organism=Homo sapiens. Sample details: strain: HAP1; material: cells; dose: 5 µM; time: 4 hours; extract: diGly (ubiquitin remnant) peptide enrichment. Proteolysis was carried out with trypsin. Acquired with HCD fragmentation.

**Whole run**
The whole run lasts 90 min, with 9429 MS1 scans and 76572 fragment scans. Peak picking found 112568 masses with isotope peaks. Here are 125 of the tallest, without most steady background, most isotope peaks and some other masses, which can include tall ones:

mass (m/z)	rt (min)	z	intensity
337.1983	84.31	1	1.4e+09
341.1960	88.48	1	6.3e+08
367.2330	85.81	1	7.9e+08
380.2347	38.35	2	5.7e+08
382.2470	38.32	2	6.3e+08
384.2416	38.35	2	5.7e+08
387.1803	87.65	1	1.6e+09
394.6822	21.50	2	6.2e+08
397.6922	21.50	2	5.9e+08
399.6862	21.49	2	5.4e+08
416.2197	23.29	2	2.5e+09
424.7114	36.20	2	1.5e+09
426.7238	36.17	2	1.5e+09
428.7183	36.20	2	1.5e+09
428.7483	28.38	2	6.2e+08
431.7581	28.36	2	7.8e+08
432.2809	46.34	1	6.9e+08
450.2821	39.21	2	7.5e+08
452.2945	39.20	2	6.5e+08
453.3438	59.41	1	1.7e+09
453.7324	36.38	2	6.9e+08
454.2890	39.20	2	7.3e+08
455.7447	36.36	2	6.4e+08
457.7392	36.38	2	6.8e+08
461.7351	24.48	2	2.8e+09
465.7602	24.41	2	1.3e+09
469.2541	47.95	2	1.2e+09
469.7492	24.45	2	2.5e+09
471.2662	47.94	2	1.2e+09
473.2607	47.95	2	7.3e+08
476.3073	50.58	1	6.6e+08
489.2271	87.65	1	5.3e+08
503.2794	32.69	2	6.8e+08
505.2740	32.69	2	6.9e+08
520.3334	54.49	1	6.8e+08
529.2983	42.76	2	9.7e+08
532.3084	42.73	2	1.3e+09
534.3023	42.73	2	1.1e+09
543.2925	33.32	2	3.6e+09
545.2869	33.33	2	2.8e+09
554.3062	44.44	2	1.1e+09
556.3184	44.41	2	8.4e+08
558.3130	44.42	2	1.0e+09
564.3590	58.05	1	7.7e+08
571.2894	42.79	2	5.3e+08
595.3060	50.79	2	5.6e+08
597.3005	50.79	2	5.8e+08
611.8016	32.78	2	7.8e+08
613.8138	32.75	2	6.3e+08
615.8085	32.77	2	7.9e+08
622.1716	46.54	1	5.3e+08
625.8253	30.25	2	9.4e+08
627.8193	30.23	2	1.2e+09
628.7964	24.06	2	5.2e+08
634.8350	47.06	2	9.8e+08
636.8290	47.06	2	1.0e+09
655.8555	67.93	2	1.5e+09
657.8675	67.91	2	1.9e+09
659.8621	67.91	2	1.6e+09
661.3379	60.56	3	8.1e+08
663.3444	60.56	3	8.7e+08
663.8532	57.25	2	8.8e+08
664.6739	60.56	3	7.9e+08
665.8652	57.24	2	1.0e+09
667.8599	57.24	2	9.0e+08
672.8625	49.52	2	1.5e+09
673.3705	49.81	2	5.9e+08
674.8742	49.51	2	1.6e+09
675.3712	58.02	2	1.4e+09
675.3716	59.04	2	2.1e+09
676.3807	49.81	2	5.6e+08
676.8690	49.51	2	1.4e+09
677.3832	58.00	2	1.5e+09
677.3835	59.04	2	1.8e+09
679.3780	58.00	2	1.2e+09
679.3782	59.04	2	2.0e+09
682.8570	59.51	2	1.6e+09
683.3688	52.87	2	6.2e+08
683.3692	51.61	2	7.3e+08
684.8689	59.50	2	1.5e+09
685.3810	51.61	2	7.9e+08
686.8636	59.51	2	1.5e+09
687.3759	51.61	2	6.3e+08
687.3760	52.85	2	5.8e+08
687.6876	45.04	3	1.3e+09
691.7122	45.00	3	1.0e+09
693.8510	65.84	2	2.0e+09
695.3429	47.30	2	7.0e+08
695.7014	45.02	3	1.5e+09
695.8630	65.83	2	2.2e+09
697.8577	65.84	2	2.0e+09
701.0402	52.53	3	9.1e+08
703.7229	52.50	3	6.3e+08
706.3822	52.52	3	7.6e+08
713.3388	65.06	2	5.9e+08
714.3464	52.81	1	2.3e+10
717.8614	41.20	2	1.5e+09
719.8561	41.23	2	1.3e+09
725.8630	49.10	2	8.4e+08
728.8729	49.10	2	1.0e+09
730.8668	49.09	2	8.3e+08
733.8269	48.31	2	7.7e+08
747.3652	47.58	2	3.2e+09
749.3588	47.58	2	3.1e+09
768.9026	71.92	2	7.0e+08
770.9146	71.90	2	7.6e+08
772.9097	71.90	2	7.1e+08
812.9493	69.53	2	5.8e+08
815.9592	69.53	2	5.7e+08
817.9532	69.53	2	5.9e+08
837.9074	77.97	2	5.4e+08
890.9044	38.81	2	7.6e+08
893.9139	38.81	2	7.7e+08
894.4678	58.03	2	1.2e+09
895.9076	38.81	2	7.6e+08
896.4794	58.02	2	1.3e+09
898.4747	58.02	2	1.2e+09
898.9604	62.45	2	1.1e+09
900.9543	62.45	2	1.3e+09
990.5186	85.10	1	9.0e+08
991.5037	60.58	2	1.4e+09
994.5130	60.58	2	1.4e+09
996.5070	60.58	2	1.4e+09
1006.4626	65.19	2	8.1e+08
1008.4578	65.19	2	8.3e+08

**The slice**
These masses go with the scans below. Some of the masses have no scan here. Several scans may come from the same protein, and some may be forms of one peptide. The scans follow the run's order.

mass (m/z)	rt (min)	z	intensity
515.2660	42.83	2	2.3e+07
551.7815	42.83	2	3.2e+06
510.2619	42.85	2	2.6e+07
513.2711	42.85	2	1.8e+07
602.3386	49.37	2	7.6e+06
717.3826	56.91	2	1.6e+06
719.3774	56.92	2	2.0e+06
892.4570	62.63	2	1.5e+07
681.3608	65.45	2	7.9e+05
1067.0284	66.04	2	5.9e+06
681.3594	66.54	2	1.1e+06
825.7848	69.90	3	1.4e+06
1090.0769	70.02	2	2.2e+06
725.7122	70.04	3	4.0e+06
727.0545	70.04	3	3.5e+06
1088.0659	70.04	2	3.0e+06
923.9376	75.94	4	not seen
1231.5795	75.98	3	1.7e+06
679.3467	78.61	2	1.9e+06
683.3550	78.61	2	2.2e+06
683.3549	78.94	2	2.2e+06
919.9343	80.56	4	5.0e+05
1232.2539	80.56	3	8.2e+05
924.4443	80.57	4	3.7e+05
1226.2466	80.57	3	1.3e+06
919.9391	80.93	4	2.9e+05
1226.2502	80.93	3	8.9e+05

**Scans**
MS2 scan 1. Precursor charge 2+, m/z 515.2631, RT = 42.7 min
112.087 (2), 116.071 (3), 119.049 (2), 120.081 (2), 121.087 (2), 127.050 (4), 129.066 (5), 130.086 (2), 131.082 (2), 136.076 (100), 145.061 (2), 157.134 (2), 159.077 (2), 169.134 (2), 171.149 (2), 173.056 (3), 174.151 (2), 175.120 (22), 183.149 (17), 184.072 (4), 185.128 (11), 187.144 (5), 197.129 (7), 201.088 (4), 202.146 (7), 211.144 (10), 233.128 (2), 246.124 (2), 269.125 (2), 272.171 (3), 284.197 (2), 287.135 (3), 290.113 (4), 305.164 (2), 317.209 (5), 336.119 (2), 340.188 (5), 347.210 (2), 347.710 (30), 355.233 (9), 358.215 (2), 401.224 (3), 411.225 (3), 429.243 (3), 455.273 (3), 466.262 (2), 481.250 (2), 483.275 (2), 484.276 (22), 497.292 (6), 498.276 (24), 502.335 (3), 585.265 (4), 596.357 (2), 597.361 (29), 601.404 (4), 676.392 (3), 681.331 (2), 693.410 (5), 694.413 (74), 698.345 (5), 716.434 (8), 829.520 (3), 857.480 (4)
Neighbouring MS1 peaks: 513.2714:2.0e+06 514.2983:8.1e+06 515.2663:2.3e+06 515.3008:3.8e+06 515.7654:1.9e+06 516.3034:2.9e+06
Assignment: GDYPLEAVR[+10.0083]
Posterior probability: 99%
Explained peaks:
Y immonium 136.08
a2 145.06
b2 173.06
int. PL-CO 183.15
y1 185.13
int. EA 201.09
int. PL 211.14
y2 284.20
b3 336.12
int. PLE 340.19
y6++ 347.71
y3 355.23
int. PLEA 411.23
y7++ 429.24
y4-H2O 466.26
y4 484.28
y5 597.36
y6 694.41
y7 857.48

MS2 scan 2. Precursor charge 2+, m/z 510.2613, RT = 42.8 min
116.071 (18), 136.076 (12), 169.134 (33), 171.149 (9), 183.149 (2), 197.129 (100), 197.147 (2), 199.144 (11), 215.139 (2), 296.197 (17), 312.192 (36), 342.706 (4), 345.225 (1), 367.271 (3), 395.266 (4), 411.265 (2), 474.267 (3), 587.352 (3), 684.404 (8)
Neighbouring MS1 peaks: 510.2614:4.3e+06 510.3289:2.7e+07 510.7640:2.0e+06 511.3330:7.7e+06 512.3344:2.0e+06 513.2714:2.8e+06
Relative to scan 1, this peptide measures about 10.00 Da lighter. Shifted by that mass, divided by the ion's charge: scan 1's y3 to 345.23, y4 to 474.27, y5 to 587.35, y6 to 684.40, y6++ to 342.71.
Assignment: GDYPLEAVR
Posterior probability: 90%
Explained peaks:
Y immonium 136.08
y6++ 342.71
y3 345.23
y4 474.27
y5 587.35
y6 684.40

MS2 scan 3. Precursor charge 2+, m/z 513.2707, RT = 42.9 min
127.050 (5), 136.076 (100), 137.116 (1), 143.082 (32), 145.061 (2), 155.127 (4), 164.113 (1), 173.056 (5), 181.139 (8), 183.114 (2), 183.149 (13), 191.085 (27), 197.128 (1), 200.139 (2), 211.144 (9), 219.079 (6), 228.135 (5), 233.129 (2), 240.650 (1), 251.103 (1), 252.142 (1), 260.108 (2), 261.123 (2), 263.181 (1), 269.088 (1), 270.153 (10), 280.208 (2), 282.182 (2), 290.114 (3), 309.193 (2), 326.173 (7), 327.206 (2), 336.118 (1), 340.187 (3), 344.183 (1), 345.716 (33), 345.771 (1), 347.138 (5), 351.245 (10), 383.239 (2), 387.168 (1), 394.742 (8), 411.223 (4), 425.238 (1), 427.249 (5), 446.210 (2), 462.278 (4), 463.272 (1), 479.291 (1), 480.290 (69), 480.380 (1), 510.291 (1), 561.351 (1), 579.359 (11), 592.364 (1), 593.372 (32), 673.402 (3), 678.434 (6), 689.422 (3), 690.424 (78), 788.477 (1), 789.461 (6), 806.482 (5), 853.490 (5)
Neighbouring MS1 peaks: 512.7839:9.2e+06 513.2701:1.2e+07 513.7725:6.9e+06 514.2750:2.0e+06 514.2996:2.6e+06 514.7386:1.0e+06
Compared with scan 2, this peptide measures about 6.02 Da heavier. Moved by the same mass, divided by the ion's charge: scan 2's y3 to 351.25, y4 to 480.29, y5 to 593.37, y6 to 690.42, y6++ to 345.72.
Assignment: GDYPLEAVR[+6.0201]
Posterior probability: 99%
Explained peaks:
Y immonium 136.08
a2 145.06
y1-NH3 164.11
b2 173.06
y1 181.14
int. PL-CO 183.15
int. PL 211.14
int. YP-CO 233.13
y4++ 240.65
int. YP 261.12
y2-NH3 263.18
y2 280.21
b3 336.12
int. PLE 340.19
y6++ 345.72
y3 351.25
int. PLEA 411.22
y7++ 427.25
y4-H2O 462.28
y4 480.29
int. PLEAV 510.29
y5 593.37
y6-NH3 673.40
y6 690.42
y7 853.49

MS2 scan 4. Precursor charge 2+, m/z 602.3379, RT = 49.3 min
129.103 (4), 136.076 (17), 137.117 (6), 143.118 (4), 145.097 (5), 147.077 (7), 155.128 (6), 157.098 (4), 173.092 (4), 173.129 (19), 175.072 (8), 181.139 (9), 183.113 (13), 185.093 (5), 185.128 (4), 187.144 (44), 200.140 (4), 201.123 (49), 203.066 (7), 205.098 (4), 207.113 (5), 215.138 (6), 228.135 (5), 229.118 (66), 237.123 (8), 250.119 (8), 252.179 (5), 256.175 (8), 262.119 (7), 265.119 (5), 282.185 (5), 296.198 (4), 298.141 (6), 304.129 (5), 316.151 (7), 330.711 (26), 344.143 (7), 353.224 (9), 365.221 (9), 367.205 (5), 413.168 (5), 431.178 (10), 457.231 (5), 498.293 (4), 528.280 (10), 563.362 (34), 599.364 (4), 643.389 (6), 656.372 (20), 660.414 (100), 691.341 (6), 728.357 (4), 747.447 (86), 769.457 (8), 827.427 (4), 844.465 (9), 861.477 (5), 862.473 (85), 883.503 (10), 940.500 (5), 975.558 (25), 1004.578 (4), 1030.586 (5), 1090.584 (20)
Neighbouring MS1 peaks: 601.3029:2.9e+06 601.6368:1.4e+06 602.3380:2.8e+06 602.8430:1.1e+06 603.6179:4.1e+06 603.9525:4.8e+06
Assignment: LDIDSPPITAR[+6.0201]
Posterior probability: 99%
Explained peaks:
int. TA-CO 145.10
int. SP-CO 157.10
int. TA 173.09
int. DS-CO 175.07
y1 181.14
int. SP 185.09
int. IT-CO 187.14
a2 201.12
int. DS 203.07
int. IT 215.14
b2 229.12
y2 252.18
y5++ 282.19
int. IDS-H2O 298.14
int. IDS 316.15
y6++ 330.71
int. DID 344.14
y3 353.22
y7-H2O++ 365.22
int. DIDS 431.18
b4 457.23
y5 563.36
y6-NH3 643.39
y6 660.41
y7 747.45
y8-H2O 844.47
y8 862.47
y9 975.56
y10 1090.58

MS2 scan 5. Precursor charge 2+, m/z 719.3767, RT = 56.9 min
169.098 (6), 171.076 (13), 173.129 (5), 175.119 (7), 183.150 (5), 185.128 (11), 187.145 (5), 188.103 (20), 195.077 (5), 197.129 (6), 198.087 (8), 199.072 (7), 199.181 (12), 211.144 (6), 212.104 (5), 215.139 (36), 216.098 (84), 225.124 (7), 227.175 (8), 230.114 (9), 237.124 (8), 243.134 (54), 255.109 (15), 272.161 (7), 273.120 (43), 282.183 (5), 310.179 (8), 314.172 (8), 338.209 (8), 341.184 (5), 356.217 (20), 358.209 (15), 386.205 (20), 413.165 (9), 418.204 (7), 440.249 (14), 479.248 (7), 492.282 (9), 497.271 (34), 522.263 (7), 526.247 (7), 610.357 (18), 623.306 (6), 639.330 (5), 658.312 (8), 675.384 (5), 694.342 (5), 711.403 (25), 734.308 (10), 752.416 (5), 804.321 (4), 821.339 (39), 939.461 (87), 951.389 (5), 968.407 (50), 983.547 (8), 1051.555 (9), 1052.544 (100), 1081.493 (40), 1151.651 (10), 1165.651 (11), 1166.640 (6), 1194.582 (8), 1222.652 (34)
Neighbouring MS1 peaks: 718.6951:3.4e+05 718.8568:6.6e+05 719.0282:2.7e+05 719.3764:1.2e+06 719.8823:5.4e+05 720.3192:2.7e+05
Assignment: NTGIIC[+125.0477]TIGPASR[+10.0083]
Posterior probability: 90%
Explained peaks:
int. PA 169.10
y1 185.13
int. TI-CO 187.15
a2 188.10
int. TI-H2O 197.13
b2-H2O 198.09
b2-NH3 199.07
int. II-CO 199.18
int. TI 215.14
b2 216.10
int. II 227.18
b3-H2O 255.11
y2 272.16
b3 273.12
a4 358.21
b4 386.21
y4 440.25
y5 497.27
y6 610.36
y7 711.40
y8 939.46
y9 1052.54
y11 1222.65

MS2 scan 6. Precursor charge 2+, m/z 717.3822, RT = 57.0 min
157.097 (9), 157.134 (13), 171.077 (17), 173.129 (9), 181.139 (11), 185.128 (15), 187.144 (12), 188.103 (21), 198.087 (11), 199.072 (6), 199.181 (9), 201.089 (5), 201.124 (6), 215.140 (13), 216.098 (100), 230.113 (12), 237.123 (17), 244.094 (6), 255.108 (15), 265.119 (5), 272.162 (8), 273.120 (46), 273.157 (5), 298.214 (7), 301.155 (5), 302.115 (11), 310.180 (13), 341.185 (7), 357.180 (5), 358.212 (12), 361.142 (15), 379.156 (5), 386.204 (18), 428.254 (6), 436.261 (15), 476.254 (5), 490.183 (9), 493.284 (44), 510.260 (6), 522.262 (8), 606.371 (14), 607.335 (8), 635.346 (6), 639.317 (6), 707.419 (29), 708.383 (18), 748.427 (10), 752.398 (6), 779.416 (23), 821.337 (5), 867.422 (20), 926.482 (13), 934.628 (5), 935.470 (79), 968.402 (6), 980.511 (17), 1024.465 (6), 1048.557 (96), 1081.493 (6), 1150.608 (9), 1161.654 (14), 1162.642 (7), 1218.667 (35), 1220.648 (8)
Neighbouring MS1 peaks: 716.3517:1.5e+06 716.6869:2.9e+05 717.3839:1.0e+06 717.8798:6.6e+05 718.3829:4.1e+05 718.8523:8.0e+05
Against scan 5, the neutral mass is about 3.99 Da lighter. The peaks in common include scan 5's b2, b3 and b4. Shifted by that mass: scan 5's y1 to 181.14, y4 to 436.26, y5 to 493.28, y6 to 606.37, y7 to 707.42.
Assignment: NTGIIC[+125.0477]TIGPASR[+6.0201]
Posterior probability: 90%
Explained peaks:
y1 181.14
int. TI-CO 187.14
a2 188.10
b2-H2O 198.09
b2-NH3 199.07
int. TI 215.14
b2 216.10
b3-H2O 255.11
int. TGI 272.16
b3 273.12
a4 358.21
b4 386.20
y4 436.26
y5-NH3 476.25
y5 493.28
y6 606.37
y7 707.42
y8 935.47
y9 1048.56
y11 1218.67

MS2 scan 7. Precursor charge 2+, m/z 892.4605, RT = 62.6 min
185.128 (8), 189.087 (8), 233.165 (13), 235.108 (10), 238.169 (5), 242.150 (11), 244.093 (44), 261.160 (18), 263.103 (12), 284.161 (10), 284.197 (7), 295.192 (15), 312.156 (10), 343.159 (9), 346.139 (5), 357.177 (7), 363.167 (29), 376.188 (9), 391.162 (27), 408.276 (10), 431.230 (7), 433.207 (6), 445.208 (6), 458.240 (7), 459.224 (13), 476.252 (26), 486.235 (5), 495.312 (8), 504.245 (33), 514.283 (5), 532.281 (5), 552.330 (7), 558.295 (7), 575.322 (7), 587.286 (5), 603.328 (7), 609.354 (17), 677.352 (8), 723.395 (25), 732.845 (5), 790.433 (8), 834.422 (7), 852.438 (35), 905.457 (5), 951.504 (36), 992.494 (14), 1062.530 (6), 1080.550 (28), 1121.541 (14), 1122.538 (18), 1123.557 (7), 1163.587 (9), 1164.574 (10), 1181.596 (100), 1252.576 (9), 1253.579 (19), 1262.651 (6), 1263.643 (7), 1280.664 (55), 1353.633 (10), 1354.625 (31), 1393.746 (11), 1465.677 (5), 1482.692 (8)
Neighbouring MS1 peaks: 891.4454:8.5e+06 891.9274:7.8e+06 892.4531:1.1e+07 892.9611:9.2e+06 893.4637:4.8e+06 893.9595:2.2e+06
Assignment: GADFLVTEVENGGSLGSK[+4.0251]
Posterior probability: 99%
Explained peaks:
int. FL-CO 233.17
int. DF-CO 235.11
y2 238.17
b3 244.09
int. FL 261.16
int. DF 263.10
y3 295.19
int. VEN 343.16
a4 363.17
int. DFL 376.19
b4 391.16
y4 408.28
y10++ 476.25
b5-H2O 486.24
y5 495.31
b5 504.25
y6 552.33
y7 609.35
y8 723.40
y9-H2O 834.42
y9 852.44
y10 951.50
y11-H2O 1062.53
y11 1080.55
y12-H2O 1163.59
y12-NH3 1164.57
y12 1181.60
y13-H2O 1262.65
y13-NH3 1263.64
y13 1280.66
y14 1393.75

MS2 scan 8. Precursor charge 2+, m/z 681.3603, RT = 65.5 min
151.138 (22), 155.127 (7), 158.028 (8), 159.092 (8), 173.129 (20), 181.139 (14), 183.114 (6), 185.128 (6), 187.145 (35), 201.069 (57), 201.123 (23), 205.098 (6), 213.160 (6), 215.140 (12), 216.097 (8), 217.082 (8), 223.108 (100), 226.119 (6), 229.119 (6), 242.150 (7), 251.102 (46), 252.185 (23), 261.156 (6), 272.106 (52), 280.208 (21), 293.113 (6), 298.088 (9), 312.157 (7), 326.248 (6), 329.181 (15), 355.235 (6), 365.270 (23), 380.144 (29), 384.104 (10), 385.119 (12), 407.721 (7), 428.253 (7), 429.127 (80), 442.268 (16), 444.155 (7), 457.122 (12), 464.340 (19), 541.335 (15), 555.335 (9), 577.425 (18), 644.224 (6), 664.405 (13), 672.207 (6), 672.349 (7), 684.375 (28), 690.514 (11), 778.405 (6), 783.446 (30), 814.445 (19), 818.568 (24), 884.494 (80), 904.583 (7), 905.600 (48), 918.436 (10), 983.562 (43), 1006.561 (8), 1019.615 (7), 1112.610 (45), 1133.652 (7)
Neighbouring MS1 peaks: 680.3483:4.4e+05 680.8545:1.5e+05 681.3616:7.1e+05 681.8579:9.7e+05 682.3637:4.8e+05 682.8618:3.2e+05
Assignment: C[+125.0477]C[+125.0477]SGAIIVLTK[+4.0251]
Posterior probability: 90%
Explained peaks:
y1 151.14
a1 201.07
int. SGA 216.10
int. GAI 242.15
y2 252.19
y5-H2O++ 280.21
int. SGAI 329.18
int. GAII 355.24
y3 365.27
a2 429.13
int. C[+125.0477]SGA 444.16
b2 457.12
y4 464.34
y5 577.43
b5 672.21
p-H2O++ 672.35
y6 690.51
y8 818.57
y9 905.60
y10 1133.65

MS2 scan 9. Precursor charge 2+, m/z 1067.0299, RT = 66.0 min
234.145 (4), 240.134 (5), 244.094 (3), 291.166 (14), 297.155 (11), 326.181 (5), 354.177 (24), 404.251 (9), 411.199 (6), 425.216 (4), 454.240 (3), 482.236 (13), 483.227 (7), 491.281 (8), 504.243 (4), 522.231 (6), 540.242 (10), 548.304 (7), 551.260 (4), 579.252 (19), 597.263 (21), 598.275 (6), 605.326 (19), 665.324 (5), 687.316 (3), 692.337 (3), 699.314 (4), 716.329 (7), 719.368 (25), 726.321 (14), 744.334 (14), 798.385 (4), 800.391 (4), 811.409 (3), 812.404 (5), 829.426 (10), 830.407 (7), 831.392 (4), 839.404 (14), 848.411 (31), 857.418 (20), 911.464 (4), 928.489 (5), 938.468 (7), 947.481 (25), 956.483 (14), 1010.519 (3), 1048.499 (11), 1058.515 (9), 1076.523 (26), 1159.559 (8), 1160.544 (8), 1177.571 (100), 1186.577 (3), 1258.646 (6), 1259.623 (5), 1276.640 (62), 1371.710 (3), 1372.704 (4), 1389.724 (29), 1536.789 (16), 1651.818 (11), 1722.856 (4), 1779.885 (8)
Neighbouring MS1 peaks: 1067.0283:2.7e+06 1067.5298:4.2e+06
Assignment: [-17.0265]-QK[+114.0429]GADFLVTEVENGGSLGSK
Posterior probability: 99%
Explained peaks:
y2 234.15
int. EN 244.09
y3 291.17
a2 326.18
b2 354.18
y4 404.25
b3 411.20
a4 454.24
b4 482.24
y5 491.28
y6 548.30
b5-H2O 579.25
b5 597.26
y7 605.33
y8 719.37
b6-H2O 726.32
b6 744.33
a7 829.43
y9-H2O 830.41
y9-NH3 831.39
b7-H2O 839.40
y9 848.41
b7 857.42
a8 928.49
b8-H2O 938.47
y10 947.48
b8 956.48
p-NH3++ 1058.52
y11 1076.52
y12-H2O 1159.56
y12-NH3 1160.54
y12 1177.57
b10 1186.58
y13-NH3 1259.62
y13 1276.64
y14-H2O 1371.71
y14-NH3 1372.70
y14 1389.72
y15 1536.79
y16 1651.82
y17 1722.86
y18 1779.89

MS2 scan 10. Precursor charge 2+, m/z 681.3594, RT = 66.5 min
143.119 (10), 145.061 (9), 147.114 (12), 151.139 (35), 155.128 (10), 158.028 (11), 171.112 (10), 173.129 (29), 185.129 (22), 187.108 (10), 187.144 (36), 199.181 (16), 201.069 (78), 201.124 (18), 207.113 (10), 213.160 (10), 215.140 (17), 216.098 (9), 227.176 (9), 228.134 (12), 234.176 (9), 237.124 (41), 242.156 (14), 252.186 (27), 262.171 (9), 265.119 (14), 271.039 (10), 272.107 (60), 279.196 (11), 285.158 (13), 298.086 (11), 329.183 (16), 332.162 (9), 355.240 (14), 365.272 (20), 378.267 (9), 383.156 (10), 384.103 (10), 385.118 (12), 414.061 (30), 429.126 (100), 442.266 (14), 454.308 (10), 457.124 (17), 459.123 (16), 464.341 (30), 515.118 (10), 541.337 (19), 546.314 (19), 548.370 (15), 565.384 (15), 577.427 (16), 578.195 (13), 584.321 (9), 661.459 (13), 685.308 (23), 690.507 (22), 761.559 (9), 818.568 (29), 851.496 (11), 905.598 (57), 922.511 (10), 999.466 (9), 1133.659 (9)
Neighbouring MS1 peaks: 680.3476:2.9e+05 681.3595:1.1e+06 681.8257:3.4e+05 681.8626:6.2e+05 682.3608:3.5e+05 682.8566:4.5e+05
The same precursor as scan 8. Recurring here: scan 8's y2, y3, y4, y5, y6, y8, y9 and y10.
Assignment: C[+125.0477]C[+125.0477]SGAIIVLTK[+4.0251]
Posterior probability: 90%
Explained peaks:
y1 151.14
a1 201.07
int. SGA 216.10
y2-H2O 234.18
y2 252.19
int. SGAI 329.18
y3 365.27
a2 429.13
b2 457.12
y4 464.34
y5 577.43
y6 690.51
y8 818.57
y9 905.60
y10 1133.66

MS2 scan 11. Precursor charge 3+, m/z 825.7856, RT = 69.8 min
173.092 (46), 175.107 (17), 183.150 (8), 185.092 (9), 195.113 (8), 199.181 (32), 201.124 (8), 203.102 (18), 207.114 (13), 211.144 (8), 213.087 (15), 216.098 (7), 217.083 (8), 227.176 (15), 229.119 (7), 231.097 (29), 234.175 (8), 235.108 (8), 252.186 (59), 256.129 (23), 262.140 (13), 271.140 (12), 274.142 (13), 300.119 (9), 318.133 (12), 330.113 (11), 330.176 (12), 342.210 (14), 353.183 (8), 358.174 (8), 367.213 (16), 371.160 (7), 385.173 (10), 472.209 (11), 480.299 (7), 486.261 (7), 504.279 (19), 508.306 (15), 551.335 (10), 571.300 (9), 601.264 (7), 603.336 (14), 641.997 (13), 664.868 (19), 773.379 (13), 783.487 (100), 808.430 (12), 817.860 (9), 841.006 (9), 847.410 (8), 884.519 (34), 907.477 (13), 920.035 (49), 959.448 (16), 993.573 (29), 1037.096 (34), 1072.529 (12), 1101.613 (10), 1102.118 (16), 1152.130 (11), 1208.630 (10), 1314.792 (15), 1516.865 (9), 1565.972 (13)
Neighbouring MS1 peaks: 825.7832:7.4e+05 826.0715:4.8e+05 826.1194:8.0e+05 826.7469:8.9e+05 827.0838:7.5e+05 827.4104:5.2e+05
Assignment: TATESFASDPILYR[+6.0201]PVAVALDTK[+4.0251]
Posterior probability: 99%
Explained peaks:
b2 173.09
y3-H2O++ 175.11
int. PI-CO 183.15
int. DP-CO 185.09
int. IL-CO 199.18
int. LD-CO 201.12
int. TE-CO 203.10
int. SF-CO 207.11
int. PI 211.14
int. DP 213.09
int. ES 217.08
int. IL 227.18
int. LD 229.12
int. TE 231.10
y2-H2O 234.18
int. SF 235.11
y2 252.19
b3-H2O 256.13
b3 274.14
int. SDP 300.12
int. TES 318.13
y3 367.21
int. ASDP 371.16
b4-H2O 385.17
b5-H2O 472.21
y4 480.30
y5 551.34
y14++ 783.49
y15++ 841.01
y16++ 884.52
y17++ 920.04
y18++ 993.57
y19++ 1037.10
y20++ 1101.61
y20++ iso1 1102.12
y21++ 1152.13
y14 1565.97

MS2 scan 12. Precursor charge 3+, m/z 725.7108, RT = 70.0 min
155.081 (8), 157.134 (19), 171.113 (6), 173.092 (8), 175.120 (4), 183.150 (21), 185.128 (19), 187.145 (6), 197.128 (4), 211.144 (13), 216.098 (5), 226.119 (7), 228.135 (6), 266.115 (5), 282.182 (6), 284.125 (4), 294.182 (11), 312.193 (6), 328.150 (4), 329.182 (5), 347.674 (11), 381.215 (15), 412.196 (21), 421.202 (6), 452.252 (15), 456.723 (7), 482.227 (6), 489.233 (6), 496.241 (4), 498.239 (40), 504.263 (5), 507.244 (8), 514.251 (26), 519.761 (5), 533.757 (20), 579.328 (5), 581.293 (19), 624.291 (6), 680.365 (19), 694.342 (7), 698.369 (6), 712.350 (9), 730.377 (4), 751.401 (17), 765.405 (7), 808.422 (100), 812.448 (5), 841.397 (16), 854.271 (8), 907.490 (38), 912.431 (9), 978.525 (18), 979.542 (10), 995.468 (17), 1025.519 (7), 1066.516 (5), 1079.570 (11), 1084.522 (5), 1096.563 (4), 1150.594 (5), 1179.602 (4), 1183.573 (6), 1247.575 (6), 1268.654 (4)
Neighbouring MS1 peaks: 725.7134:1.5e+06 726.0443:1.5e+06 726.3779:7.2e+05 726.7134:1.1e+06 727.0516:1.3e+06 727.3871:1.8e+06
Assignment: LAPITSDPTEATAVGAVEASFK
Posterior probability: 99%
Explained peaks:
int. AT-H2O 155.08
a2 157.13
int. AV 171.11
int. AT 173.09
int. PI-CO 183.15
b2 185.13
int. PI 211.14
int. AVG 228.14
b3 282.18
y2 294.18
int. PIT 312.19
int. PTE 328.15
int. TAVG 329.18
y3 381.22
y4 452.25
int. PITSD 514.25
y5 581.29
y6 680.37
b7 698.37
y15-H2O++ 730.38
y7 751.40
y8 808.42
y9 907.49
y10 978.53
b10 1025.52
y11 1079.57
b11 1096.56
b12-H2O 1179.60
b13 1268.65

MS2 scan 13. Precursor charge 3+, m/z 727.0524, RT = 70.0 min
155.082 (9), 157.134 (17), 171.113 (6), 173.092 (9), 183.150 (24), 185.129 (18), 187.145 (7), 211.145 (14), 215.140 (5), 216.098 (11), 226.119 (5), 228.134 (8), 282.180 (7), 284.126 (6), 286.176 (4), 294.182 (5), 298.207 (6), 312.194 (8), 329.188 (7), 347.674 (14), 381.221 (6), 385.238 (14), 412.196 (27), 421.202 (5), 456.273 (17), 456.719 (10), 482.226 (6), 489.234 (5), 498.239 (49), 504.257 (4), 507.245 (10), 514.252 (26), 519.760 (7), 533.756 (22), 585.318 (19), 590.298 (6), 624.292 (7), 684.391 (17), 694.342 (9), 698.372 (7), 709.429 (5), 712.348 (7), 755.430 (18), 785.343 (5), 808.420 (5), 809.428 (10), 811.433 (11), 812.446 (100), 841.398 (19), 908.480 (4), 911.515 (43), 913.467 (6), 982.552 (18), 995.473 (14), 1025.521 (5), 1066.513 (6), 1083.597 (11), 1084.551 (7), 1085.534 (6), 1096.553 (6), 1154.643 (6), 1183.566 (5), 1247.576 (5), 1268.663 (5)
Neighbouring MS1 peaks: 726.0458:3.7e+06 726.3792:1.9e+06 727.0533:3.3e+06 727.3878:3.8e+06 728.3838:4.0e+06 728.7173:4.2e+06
Compared with scan 12, the neutral mass is about 4.02 Da heavier. Recurring here: that scan's b2, b3, b7, b10 and b11. Shifted by that mass: that scan's y2 to 298.21, y3 to 385.24, y4 to 456.27, y5 to 585.32, y6 to 684.39.
Assignment: LAPITSDPTEATAVGAVEASFK[+4.0251]
Posterior probability: 99%
Explained peaks:
int. AT-H2O 155.08
a2 157.13
int. AV 171.11
int. AT 173.09
int. PI-CO 183.15
b2 185.13
int. IT-CO 187.15
int. PI 211.15
int. IT 215.14
int. AVG 228.13
b3 282.18
int. PIT-H2O 294.18
y2 298.21
int. PIT 312.19
y3 385.24
y4 456.27
int. PITSD 514.25
y5 585.32
y6 684.39
b7 698.37
y7 755.43
y8 812.45
y9 911.52
y10 982.55
b10 1025.52
y11 1083.60
b11 1096.55
y12 1154.64

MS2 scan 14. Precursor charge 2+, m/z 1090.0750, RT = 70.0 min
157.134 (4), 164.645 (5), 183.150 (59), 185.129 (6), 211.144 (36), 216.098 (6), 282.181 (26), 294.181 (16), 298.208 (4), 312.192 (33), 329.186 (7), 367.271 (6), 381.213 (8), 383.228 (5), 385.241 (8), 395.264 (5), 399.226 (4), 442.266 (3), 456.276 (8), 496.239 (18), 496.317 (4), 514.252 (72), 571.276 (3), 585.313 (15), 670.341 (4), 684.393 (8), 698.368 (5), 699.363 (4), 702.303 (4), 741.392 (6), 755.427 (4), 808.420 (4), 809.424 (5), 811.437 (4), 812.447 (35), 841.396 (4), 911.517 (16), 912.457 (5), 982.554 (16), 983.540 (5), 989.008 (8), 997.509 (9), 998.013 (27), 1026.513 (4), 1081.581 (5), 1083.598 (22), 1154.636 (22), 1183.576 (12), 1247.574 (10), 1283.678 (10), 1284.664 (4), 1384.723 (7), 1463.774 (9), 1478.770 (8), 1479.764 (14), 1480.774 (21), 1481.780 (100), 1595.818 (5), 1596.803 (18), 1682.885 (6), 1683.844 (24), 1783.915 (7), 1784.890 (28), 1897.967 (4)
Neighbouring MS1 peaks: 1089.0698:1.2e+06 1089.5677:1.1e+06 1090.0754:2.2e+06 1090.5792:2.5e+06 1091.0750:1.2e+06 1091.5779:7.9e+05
Same neutral mass as scan 13, at another charge and at about the same time. Shared peaks include that scan's y5, y6, y7, y8, y9, y10, y11 and y12.
Assignment: LAPITSDPTEATAVGAVEASFK[+4.0251]
Posterior probability: 99%
Explained peaks:
a2 157.13
int. PI-CO 183.15
b2 185.13
int. PI 211.14
b3 282.18
int. PIT-H2O 294.18
y2 298.21
int. PIT 312.19
a4 367.27
int. APIT 383.23
y3 385.24
b4 395.26
int. PITS 399.23
y4 456.28
b5 496.32
int. PITSD 514.25
int. PTEATA 571.28
y5 585.31
y6 684.39
b7 698.37
y15++ 741.39
y7 755.43
y8 812.45
y9 911.52
y10 982.55
y20-H2O++ 989.01
y20++ 998.01
y11 1083.60
y12 1154.64
y13 1283.68
y14 1384.72
y15-H2O 1463.77
y15 1481.78
y16 1596.80
y17 1683.84
y18 1784.89
y19 1897.97

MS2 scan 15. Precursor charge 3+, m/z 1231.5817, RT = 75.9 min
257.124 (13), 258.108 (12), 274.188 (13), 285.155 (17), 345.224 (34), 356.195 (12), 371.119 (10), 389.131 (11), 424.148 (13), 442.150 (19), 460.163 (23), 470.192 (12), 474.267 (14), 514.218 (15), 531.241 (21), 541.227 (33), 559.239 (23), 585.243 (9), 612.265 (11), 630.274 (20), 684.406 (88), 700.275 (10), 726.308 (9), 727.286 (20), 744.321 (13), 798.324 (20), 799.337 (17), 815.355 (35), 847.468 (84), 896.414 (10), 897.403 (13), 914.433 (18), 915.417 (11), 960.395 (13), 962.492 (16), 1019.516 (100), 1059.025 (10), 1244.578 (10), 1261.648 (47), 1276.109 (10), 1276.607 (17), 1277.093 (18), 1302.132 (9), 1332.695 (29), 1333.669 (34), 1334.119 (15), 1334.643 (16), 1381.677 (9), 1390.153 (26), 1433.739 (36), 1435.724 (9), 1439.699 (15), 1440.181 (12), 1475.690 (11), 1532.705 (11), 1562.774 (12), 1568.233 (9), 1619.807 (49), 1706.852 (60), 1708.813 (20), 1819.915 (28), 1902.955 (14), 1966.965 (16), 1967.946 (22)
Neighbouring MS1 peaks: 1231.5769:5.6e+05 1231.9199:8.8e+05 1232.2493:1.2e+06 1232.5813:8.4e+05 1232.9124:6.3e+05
Relative to scan 2, this peptide measures about 2673.22 Da heavier. The peaks in common include that scan's y3, y4 and y6.
Assignment: AEGSDVANAVLDGADC[+125.0477]IM[+15.9949]LSGETAK[+114.0429]GDYPLEAVR
Posterior probability: 90%
Explained peaks:
int. ANA 257.12
b3 258.11
y2 274.19
int. VAN 285.16
y3 345.22
int. VANA 356.20
int. EGSD 389.13
b5-H2O 442.15
b5 460.16
y4 474.27
a6 531.24
b6-H2O 541.23
b6 559.24
b7-H2O 612.27
b7 630.27
y6 684.41
b8-H2O 726.31
b8-NH3 727.29
b8 744.32
b9-NH3 798.32
b9 815.36
y7 847.47
b10-H2O 896.41
b10-NH3 897.40
b10 914.43
y8 962.49
y9 1019.52
y10 1261.65
y22++ 1276.11
y22++ iso1 1276.61
y11 1332.70
y24++ 1390.15
y12 1433.74
y25++ 1439.70
y13 1562.77
y14 1619.81
y15 1706.85
y16 1819.92
y17-CH4SO 1902.96
y17 1966.97

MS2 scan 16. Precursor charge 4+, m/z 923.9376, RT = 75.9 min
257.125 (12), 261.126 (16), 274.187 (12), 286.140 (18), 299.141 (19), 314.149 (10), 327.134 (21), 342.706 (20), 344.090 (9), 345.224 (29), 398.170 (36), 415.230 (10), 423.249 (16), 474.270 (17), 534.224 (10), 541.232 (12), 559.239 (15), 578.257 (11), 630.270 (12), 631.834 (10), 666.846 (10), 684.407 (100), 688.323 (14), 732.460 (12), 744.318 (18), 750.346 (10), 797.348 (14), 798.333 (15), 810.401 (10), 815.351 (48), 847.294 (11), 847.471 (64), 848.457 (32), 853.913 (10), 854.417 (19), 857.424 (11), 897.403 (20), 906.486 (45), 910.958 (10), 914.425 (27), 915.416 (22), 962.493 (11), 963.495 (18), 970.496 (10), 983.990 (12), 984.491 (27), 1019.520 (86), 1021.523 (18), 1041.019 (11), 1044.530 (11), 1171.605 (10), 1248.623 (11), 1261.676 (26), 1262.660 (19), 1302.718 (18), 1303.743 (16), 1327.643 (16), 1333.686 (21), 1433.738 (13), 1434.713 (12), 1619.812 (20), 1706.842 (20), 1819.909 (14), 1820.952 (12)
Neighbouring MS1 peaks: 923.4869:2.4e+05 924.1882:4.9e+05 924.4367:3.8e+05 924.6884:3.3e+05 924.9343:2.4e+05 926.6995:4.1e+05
Same neutral mass as scan 15, in a different charge state and at about the same time. Recurring here: that scan's y7, y8, y9, y10, y12, y14, y15 and y16.
Assignment: AEGSDVANAVLDGADC[+125.0477]IM[+15.9949]LSGETAK[+114.0429]GDYPLEAVR
Posterior probability: 90%
Explained peaks:
int. ANA 257.13
int. IM[+15.9949] 261.13
y2 274.19
int. DVA 286.14
b4-H2O 327.13
y6++ 342.71
int. DC[+125.0477] 344.09
y3 345.22
y7-H2O++ 415.23
y4 474.27
b6-H2O 541.23
b6 559.24
int. K[+114.0429]GDY 578.26
b7 630.27
y11++ 666.85
y6 684.41
b8 744.32
b9-H2O 797.35
b9-NH3 798.33
y14++ 810.40
b9 815.35
y7 847.47
y15++ 853.91
y15++ iso1 854.42
b10-NH3 897.40
b10 914.43
y8 962.49
y17++ 983.99
y17++ iso1 984.49
y9 1019.52
y10 1261.68
y12 1433.74
y14 1619.81
y15 1706.84
y16 1819.91

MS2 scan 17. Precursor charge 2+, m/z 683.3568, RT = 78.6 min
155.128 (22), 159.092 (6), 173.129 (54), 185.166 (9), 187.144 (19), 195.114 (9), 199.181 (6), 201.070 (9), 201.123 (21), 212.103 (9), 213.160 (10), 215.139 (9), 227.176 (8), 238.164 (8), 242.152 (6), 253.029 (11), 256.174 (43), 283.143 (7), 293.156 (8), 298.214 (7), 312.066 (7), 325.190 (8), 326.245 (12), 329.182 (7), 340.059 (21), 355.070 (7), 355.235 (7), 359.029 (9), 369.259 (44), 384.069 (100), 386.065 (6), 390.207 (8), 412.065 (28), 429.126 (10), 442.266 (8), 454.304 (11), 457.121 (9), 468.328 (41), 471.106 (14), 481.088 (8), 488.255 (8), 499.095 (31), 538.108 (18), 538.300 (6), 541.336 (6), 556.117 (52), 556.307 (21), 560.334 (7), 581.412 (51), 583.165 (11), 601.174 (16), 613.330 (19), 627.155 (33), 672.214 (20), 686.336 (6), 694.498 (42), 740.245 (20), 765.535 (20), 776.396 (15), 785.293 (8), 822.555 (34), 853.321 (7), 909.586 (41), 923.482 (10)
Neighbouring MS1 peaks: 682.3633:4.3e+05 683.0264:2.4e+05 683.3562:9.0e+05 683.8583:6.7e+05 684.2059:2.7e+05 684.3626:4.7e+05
Compared with scan 8, the neutral mass is about 3.99 Da heavier. Shared peaks include that scan's b2 and b5. Shifted by that mass: that scan's y1 to 155.13, y2 to 256.17, y3 to 369.26, y4 to 468.33, y5 to 581.41.
Assignment: C[+125.0477]C[+125.0477]SGAIIVLTK[+8.0142]
Posterior probability: 90%
Explained peaks:
y1 155.13
a1 201.07
y2-H2O 238.16
int. GAI 242.15
y2 256.17
int. AII 298.21
int. IIV 326.25
int. SGAI 329.18
int. GAII 355.24
y3 369.26
a2 429.13
b2 457.12
y4 468.33
y5 581.41
b4-H2O 583.17
b4 601.17
b5 672.21
y6 694.50
y7 765.54
b6 785.29
y8 822.56
y9 909.59

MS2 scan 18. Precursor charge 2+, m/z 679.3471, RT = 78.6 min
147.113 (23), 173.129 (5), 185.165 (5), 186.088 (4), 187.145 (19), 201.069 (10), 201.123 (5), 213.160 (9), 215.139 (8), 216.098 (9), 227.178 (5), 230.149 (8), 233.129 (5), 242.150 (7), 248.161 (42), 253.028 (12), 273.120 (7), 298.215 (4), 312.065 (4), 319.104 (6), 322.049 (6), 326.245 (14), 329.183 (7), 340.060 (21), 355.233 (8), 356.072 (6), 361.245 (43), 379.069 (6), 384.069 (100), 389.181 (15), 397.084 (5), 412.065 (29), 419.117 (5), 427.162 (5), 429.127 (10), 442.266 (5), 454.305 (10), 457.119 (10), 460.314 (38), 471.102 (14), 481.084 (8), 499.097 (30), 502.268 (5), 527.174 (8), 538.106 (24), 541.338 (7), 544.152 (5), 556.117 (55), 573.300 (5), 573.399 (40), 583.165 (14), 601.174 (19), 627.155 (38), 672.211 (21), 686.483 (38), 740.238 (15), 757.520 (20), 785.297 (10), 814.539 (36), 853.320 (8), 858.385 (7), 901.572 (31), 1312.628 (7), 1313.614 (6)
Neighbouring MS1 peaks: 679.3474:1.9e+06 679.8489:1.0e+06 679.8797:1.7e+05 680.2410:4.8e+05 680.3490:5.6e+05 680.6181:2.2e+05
Compared with scan 10, this peptide measures about 4.02 Da lighter. Shared peaks include scan 10's b2. Shifted by that mass: scan 10's y1 to 147.11, y2 to 248.16, y3 to 361.25, y4 to 460.31, y5 to 573.40.
Assignment: C[+125.0477]C[+125.0477]SGAIIVLTK
Posterior probability: 90%
Explained peaks:
y1 147.11
int. IV-CO 185.17
int. LT-CO 187.15
a1 201.07
int. IV 213.16
int. LT 215.14
int. SGA 216.10
int. II 227.18
y2-H2O 230.15
int. GAI 242.15
y2 248.16
int. AII 298.22
int. IIV 326.25
int. SGAI 329.18
int. GAII 355.23
y3 361.25
a2 429.13
b2 457.12
y4 460.31
b3 544.15
y5 573.40
b4-H2O 583.17
b4 601.17
b5 672.21
y6 686.48
y7 757.52
b6 785.30
y8 814.54
y9 901.57

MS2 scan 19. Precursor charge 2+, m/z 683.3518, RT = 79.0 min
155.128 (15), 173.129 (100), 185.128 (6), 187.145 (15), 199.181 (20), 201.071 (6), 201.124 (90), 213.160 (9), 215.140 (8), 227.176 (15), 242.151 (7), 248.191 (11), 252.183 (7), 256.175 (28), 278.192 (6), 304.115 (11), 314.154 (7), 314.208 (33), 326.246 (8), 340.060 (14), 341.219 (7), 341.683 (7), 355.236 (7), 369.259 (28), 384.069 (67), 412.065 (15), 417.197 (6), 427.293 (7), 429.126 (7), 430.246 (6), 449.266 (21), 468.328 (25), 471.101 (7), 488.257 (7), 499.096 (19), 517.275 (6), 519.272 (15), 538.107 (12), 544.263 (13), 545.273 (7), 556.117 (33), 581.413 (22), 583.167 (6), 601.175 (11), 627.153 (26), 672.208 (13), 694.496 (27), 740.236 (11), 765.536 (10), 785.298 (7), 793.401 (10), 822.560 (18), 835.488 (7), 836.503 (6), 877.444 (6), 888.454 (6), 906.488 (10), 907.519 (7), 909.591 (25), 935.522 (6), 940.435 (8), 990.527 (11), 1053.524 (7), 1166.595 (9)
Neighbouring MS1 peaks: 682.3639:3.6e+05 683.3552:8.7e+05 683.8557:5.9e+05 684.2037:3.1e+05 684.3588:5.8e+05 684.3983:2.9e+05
Same precursor as scan 17 and at about the same time. Shared peaks include that scan's y2, y3, y4, y5, y6, y7, y8 and y9.
Assignment: C[+125.0477]C[+125.0477]SGAIIVLTK[+8.0142]
Posterior probability: 90%
Explained peaks:
y1 155.13
a1 201.07
int. GAI 242.15
y2 256.18
int. VLT 314.21
int. IIV 326.25
int. GAII 355.24
y3 369.26
int. IVLT 427.29
a2 429.13
y4 468.33
y5 581.41
b4-H2O 583.17
b4 601.18
b5 672.21
y6 694.50
y7 765.54
b6 785.30
y8 822.56
y9 909.59

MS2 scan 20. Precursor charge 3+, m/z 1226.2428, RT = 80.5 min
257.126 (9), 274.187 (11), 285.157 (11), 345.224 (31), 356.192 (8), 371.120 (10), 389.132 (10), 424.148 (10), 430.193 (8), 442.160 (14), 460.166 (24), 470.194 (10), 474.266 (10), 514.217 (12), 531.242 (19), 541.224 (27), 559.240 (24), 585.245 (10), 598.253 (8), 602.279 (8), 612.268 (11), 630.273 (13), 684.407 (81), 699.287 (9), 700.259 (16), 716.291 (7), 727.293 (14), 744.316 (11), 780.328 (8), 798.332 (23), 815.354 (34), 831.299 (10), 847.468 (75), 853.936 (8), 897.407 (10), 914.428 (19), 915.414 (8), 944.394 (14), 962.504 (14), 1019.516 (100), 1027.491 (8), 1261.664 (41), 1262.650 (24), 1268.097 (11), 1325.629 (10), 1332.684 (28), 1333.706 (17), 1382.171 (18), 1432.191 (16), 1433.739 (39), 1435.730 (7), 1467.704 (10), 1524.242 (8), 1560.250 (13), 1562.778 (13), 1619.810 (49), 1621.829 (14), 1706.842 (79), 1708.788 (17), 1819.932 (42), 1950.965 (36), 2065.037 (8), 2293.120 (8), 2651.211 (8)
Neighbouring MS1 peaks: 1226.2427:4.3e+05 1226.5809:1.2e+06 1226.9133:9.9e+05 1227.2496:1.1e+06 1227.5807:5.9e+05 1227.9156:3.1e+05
Relative to scan 16, this peptide measures about 16.01 Da lighter. Shared peaks include that scan's y7, y8, y9, y10, y12, y14, y15 and y16.
Assignment: AEGSDVANAVLDGADC[+125.0477]IMLSGETAK[+114.0429]GDYPLEAVR
Posterior probability: 90%
Explained peaks:
int. ANA 257.13
y2 274.19
int. VAN 285.16
y3 345.22
int. VANA 356.19
int. EGSD 389.13
b5-H2O 442.16
b5 460.17
y4 474.27
a6 531.24
b6-H2O 541.22
b6 559.24
a7 602.28
b7-H2O 612.27
b7 630.27
y6 684.41
b8-NH3 727.29
b8 744.32
b9-NH3 798.33
b9 815.35
y7 847.47
y15++ 853.94
b10-NH3 897.41
b10 914.43
y8 962.50
y9 1019.52
b11 1027.49
y10 1261.66
y22++ 1268.10
y23++ 1325.63
y11 1332.68
y24++ 1382.17
y12 1433.74
y27++ 1524.24
y13 1562.78
y14 1619.81
y15 1706.84
y16 1819.93
y17 1950.97

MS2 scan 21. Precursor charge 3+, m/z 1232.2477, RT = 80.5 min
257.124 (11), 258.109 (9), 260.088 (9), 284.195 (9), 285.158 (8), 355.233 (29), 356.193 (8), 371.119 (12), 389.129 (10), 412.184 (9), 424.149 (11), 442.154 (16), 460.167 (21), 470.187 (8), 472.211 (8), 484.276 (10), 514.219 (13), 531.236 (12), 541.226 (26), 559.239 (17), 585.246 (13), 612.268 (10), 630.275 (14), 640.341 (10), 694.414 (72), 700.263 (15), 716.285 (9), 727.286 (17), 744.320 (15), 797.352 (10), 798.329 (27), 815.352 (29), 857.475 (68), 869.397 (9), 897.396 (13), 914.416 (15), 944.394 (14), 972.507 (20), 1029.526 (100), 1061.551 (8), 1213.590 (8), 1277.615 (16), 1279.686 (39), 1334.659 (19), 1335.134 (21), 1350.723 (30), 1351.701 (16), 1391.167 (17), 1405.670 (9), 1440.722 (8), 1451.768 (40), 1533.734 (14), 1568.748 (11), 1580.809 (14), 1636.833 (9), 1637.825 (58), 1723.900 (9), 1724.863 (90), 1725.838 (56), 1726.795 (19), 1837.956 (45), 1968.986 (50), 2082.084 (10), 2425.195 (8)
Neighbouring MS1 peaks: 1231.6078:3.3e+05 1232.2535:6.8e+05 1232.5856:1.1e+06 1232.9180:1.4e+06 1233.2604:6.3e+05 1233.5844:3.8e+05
Assignment: AEGSDVANAVLDGADC[+125.0477]IM[+15.9949]LSGETAK[+114.0429]GDYPLEAVR picked at isotope +2
Posterior probability: 60%
Also possible: another sequence or form (confidence 40%)
Explained peaks:
b3 258.11
b5-H2O 442.15
b5 460.17
b6-H2O 541.23
b6 559.24
b7-H2O 612.27
b7 630.28
b8-NH3 727.29
b8 744.32
b9-H2O 797.35
b9-NH3 798.33
b9 815.35
b10-NH3 897.40
b10 914.42

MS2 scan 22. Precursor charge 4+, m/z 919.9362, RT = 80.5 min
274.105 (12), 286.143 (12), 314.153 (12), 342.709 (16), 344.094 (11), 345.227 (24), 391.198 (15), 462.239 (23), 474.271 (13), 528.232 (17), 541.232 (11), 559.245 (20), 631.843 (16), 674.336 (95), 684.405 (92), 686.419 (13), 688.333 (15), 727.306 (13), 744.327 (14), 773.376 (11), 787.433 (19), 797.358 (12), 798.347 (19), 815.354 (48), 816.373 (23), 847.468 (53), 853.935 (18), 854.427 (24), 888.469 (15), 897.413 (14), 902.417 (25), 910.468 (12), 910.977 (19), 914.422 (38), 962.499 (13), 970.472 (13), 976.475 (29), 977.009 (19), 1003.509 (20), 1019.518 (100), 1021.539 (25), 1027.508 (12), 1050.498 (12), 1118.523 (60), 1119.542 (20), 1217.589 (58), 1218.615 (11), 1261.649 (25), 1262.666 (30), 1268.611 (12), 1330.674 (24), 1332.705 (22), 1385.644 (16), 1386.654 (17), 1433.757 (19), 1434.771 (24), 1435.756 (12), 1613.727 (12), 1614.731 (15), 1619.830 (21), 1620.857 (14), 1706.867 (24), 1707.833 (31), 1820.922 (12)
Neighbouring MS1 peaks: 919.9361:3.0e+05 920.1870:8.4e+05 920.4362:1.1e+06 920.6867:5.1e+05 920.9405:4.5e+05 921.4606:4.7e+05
The same neutral mass as scan 20, at another charge and at about the same time. Recurring here: scan 20's y8, y9, y10, y11, y12, y14, y15 and y15++.
Assignment: AEGSDVANAVLDGADC[+125.0477]IMLSGETAK[+114.0429]GDYPLEAVR
Posterior probability: 90%
Explained peaks:
int. EGS 274.11
int. DVA 286.14
y6++ 342.71
int. DC[+125.0477] 344.09
y3 345.23
y4 474.27
b6-H2O 541.23
b6 559.25
y6 684.41
b8-NH3 727.31
b8 744.33
y13-NH3++ 773.38
b9-H2O 797.36
b9-NH3 798.35
b9 815.35
y7 847.47
y15++ 853.94
b10-NH3 897.41
y16++ 910.47
y16++ iso1 910.98
b10 914.42
y8 962.50
y9 1019.52
b11 1027.51
y10 1261.65
y11 1332.71
b15 1385.64
b15 iso1 1386.65
y12 1433.76
y12 iso1 1434.77
y14 1619.83
y15 1706.87

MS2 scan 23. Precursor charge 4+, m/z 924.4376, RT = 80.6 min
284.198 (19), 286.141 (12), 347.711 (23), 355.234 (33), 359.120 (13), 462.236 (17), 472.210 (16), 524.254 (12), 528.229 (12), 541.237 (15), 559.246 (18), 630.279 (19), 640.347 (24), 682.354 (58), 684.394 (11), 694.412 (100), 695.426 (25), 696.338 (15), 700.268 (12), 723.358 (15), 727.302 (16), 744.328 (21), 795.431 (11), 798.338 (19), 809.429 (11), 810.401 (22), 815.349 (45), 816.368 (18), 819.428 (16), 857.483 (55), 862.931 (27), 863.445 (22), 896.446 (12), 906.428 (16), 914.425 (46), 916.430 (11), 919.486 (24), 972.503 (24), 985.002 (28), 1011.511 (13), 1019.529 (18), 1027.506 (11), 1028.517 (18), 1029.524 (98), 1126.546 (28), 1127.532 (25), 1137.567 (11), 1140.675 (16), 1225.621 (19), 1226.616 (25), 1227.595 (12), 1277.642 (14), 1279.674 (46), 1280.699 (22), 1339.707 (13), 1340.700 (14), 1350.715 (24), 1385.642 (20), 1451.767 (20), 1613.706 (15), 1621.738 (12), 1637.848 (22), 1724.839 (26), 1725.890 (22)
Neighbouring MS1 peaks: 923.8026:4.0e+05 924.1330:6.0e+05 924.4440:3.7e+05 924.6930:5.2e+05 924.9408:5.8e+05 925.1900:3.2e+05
Assignment: AEGSDVANAVLDGADC[+125.0477]IM[+15.9949]LSGETAK[+114.0429]GDYPLEAVR picked at isotope +2
Posterior probability: 90%
Explained peaks:
b6-H2O 541.24
b6 559.25
b7 630.28
y6 684.39
b8-NH3 727.30
b8 744.33
b9-NH3 798.34
y14++ 810.40
b9 815.35
b10 914.43
y9 1019.53
b11 1027.51
b11 iso1 1028.52
b11 iso2 1029.52
b15 1385.64
b16 1613.71

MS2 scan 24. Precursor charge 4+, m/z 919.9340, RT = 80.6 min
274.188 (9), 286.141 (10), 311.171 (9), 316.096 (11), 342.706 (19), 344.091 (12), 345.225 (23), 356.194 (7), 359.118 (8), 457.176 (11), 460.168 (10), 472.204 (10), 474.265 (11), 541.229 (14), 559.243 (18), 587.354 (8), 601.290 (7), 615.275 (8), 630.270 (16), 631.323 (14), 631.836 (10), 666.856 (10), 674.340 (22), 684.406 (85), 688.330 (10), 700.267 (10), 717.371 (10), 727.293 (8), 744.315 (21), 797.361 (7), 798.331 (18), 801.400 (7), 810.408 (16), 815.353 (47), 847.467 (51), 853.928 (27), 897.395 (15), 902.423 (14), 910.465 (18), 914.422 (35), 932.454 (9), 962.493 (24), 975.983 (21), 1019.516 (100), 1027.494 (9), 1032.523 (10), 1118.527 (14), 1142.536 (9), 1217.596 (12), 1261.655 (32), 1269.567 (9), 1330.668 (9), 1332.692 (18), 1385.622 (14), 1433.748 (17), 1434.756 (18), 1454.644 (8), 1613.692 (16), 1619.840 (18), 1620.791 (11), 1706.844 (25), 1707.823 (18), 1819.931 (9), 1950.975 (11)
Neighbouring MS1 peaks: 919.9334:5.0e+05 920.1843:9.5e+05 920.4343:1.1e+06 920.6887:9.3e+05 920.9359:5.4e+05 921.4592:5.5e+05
Same neutral mass as scan 20, in a different charge state and at about the same time. Shared peaks include that scan's y9, y10, y11, y12, y15, y15++, y16 and y17.
Assignment: AEGSDVANAVLDGADC[+125.0477]IMLSGETAK[+114.0429]GDYPLEAVR
Posterior probability: 90%
Explained peaks:
y2 274.19
int. DVA 286.14
int. DC[+125.0477]-CO 316.10
y6++ 342.71
int. DC[+125.0477] 344.09
y3 345.23
int. VANA 356.19
int. DGAD 359.12
int. DC[+125.0477]I 457.18
b5 460.17
y4 474.27
b6-H2O 541.23
b6 559.24
y5 587.35
b7 630.27
y10++ 631.32
y11++ 666.86
y6 684.41
y12++ 717.37
b8-NH3 727.29
b8 744.32
b9-NH3 798.33
y14-H2O++ 801.40
y14++ 810.41
b9 815.35
y7 847.47
y15++ 853.93
b10-NH3 897.40
y16++ 910.47
b10 914.42
y8 962.49
y17++ 975.98
y9 1019.52
b11 1027.49
y18++ 1032.52
b12 1142.54
y10 1261.66
y11 1332.69
b15 1385.62
y12 1433.75
y12 iso1 1434.76
b16 1613.69
y15 1706.84
y16 1819.93
y17 1950.98

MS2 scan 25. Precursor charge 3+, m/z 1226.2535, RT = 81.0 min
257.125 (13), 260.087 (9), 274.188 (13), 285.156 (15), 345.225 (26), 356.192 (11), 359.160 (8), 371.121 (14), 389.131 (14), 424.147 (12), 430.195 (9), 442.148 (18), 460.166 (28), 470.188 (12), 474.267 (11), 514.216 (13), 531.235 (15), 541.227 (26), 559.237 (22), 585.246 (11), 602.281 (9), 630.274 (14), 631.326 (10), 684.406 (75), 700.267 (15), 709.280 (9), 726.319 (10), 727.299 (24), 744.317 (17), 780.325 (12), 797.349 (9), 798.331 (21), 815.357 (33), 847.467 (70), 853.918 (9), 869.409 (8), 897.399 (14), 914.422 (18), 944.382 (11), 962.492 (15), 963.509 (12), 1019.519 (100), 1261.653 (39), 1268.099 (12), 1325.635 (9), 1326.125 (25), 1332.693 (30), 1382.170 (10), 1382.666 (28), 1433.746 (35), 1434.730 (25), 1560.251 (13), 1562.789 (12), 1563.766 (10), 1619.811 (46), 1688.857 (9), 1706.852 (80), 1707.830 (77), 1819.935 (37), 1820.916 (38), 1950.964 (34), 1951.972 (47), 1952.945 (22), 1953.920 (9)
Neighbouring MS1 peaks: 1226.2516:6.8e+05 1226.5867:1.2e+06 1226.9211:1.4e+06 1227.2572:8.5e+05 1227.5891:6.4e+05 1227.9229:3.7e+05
Same neutral mass as scan 22, at another charge and at about the same time. Shared peaks include scan 22's y8, y9, y10, y11, y12, y14, y15 and y15++.
Assignment: AEGSDVANAVLDGADC[+125.0477]IMLSGETAK[+114.0429]GDYPLEAVR
Posterior probability: 90%
Explained peaks:
int. ANA 257.13
int. GSD 260.09
y2 274.19
int. VAN 285.16
y3 345.23
int. VANA 356.19
int. GSDV 359.16
int. EGSD 389.13
b5 460.17
y4 474.27
b6-H2O 541.23
b6 559.24
a7 602.28
b7 630.27
y10++ 631.33
y6 684.41
b8-H2O 726.32
b8-NH3 727.30
b8 744.32
b9-H2O 797.35
b9-NH3 798.33
b9 815.36
y7 847.47
y15++ 853.92
b10-NH3 897.40
b10 914.42
y8 962.49
y9 1019.52
y10 1261.65
y22++ 1268.10
y11 1332.69
y24++ 1382.17
y24++ iso1 1382.67
y12 1433.75
y13 1562.79
y14 1619.81
y15 1706.85
y16 1819.94
y17 1950.96
y17 iso1 1951.97

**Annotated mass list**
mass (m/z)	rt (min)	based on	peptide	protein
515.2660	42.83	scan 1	GDYPLEAVR[+10.0083]	PKM
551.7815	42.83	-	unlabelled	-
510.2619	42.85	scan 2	GDYPLEAVR	PKM
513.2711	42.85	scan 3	GDYPLEAVR[+6.0201]	PKM
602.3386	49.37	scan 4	LDIDSPPITAR[+6.0201]	PKM
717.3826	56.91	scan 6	NTGIIC[+125.0477]TIGPASR[+6.0201]	PKM
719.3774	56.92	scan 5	NTGIIC[+125.0477]TIGPASR[+10.0083]	PKM
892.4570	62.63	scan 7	GADFLVTEVENGGSLGSK[+4.0251]	PKM
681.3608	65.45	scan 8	C[+125.0477]C[+125.0477]SGAIIVLTK[+4.0251]	PKM
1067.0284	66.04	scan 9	[-17.0265]-QK[+114.0429]GADFLVTEVENGGSLGSK	PKM
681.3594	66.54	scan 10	C[+125.0477]C[+125.0477]SGAIIVLTK[+4.0251]	PKM
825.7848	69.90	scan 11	TATESFASDPILYR[+6.0201]PVAVALDTK[+4.0251]	PKM
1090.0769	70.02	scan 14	LAPITSDPTEATAVGAVEASFK[+4.0251]	PKM
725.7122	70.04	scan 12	LAPITSDPTEATAVGAVEASFK	PKM
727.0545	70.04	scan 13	LAPITSDPTEATAVGAVEASFK[+4.0251]	PKM
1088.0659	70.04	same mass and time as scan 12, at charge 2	LAPITSDPTEATAVGAVEASFK	PKM
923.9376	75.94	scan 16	AEGSDVANAVLDGADC[+125.0477]IM[+15.9949]LSGETAK[+114.0429]GDYPLEAVR	PKM
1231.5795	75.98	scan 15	AEGSDVANAVLDGADC[+125.0477]IM[+15.9949]LSGETAK[+114.0429]GDYPLEAVR	PKM
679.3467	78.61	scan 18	C[+125.0477]C[+125.0477]SGAIIVLTK	PKM
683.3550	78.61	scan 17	C[+125.0477]C[+125.0477]SGAIIVLTK[+8.0142]	PKM
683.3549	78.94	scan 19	C[+125.0477]C[+125.0477]SGAIIVLTK[+8.0142]	PKM
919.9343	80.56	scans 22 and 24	AEGSDVANAVLDGADC[+125.0477]IMLSGETAK[+114.0429]GDYPLEAVR	PKM
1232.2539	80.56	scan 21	AEGSDVANAVLDGADC[+125.0477]IM[+15.9949]LSGETAK[+114.0429]GDYPLEAVR picked at isotope +2 (uncertain)	PKM, if the peptide is right
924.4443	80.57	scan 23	AEGSDVANAVLDGADC[+125.0477]IM[+15.9949]LSGETAK[+114.0429]GDYPLEAVR picked at isotope +2	PKM
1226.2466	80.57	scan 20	AEGSDVANAVLDGADC[+125.0477]IMLSGETAK[+114.0429]GDYPLEAVR	PKM
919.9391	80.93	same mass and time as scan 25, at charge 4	AEGSDVANAVLDGADC[+125.0477]IMLSGETAK[+114.0429]GDYPLEAVR	PKM
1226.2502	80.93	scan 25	AEGSDVANAVLDGADC[+125.0477]IMLSGETAK[+114.0429]GDYPLEAVR	PKM

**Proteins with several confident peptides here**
- Scans 1, 2, 3, 4, 5, 6, 7, 8, 9, 10, 11, 12, 13, 14, 15, 16, 17, 18, 19, 20, 22, 23, 24 and 25: 9 peptides of Pyruvate kinase PKM (PKM, P14618). These scans cover residues 33-56, 93-115, 187-206, 343-376 and 401-433 of its 531 residues. Scan 21 may belong here too.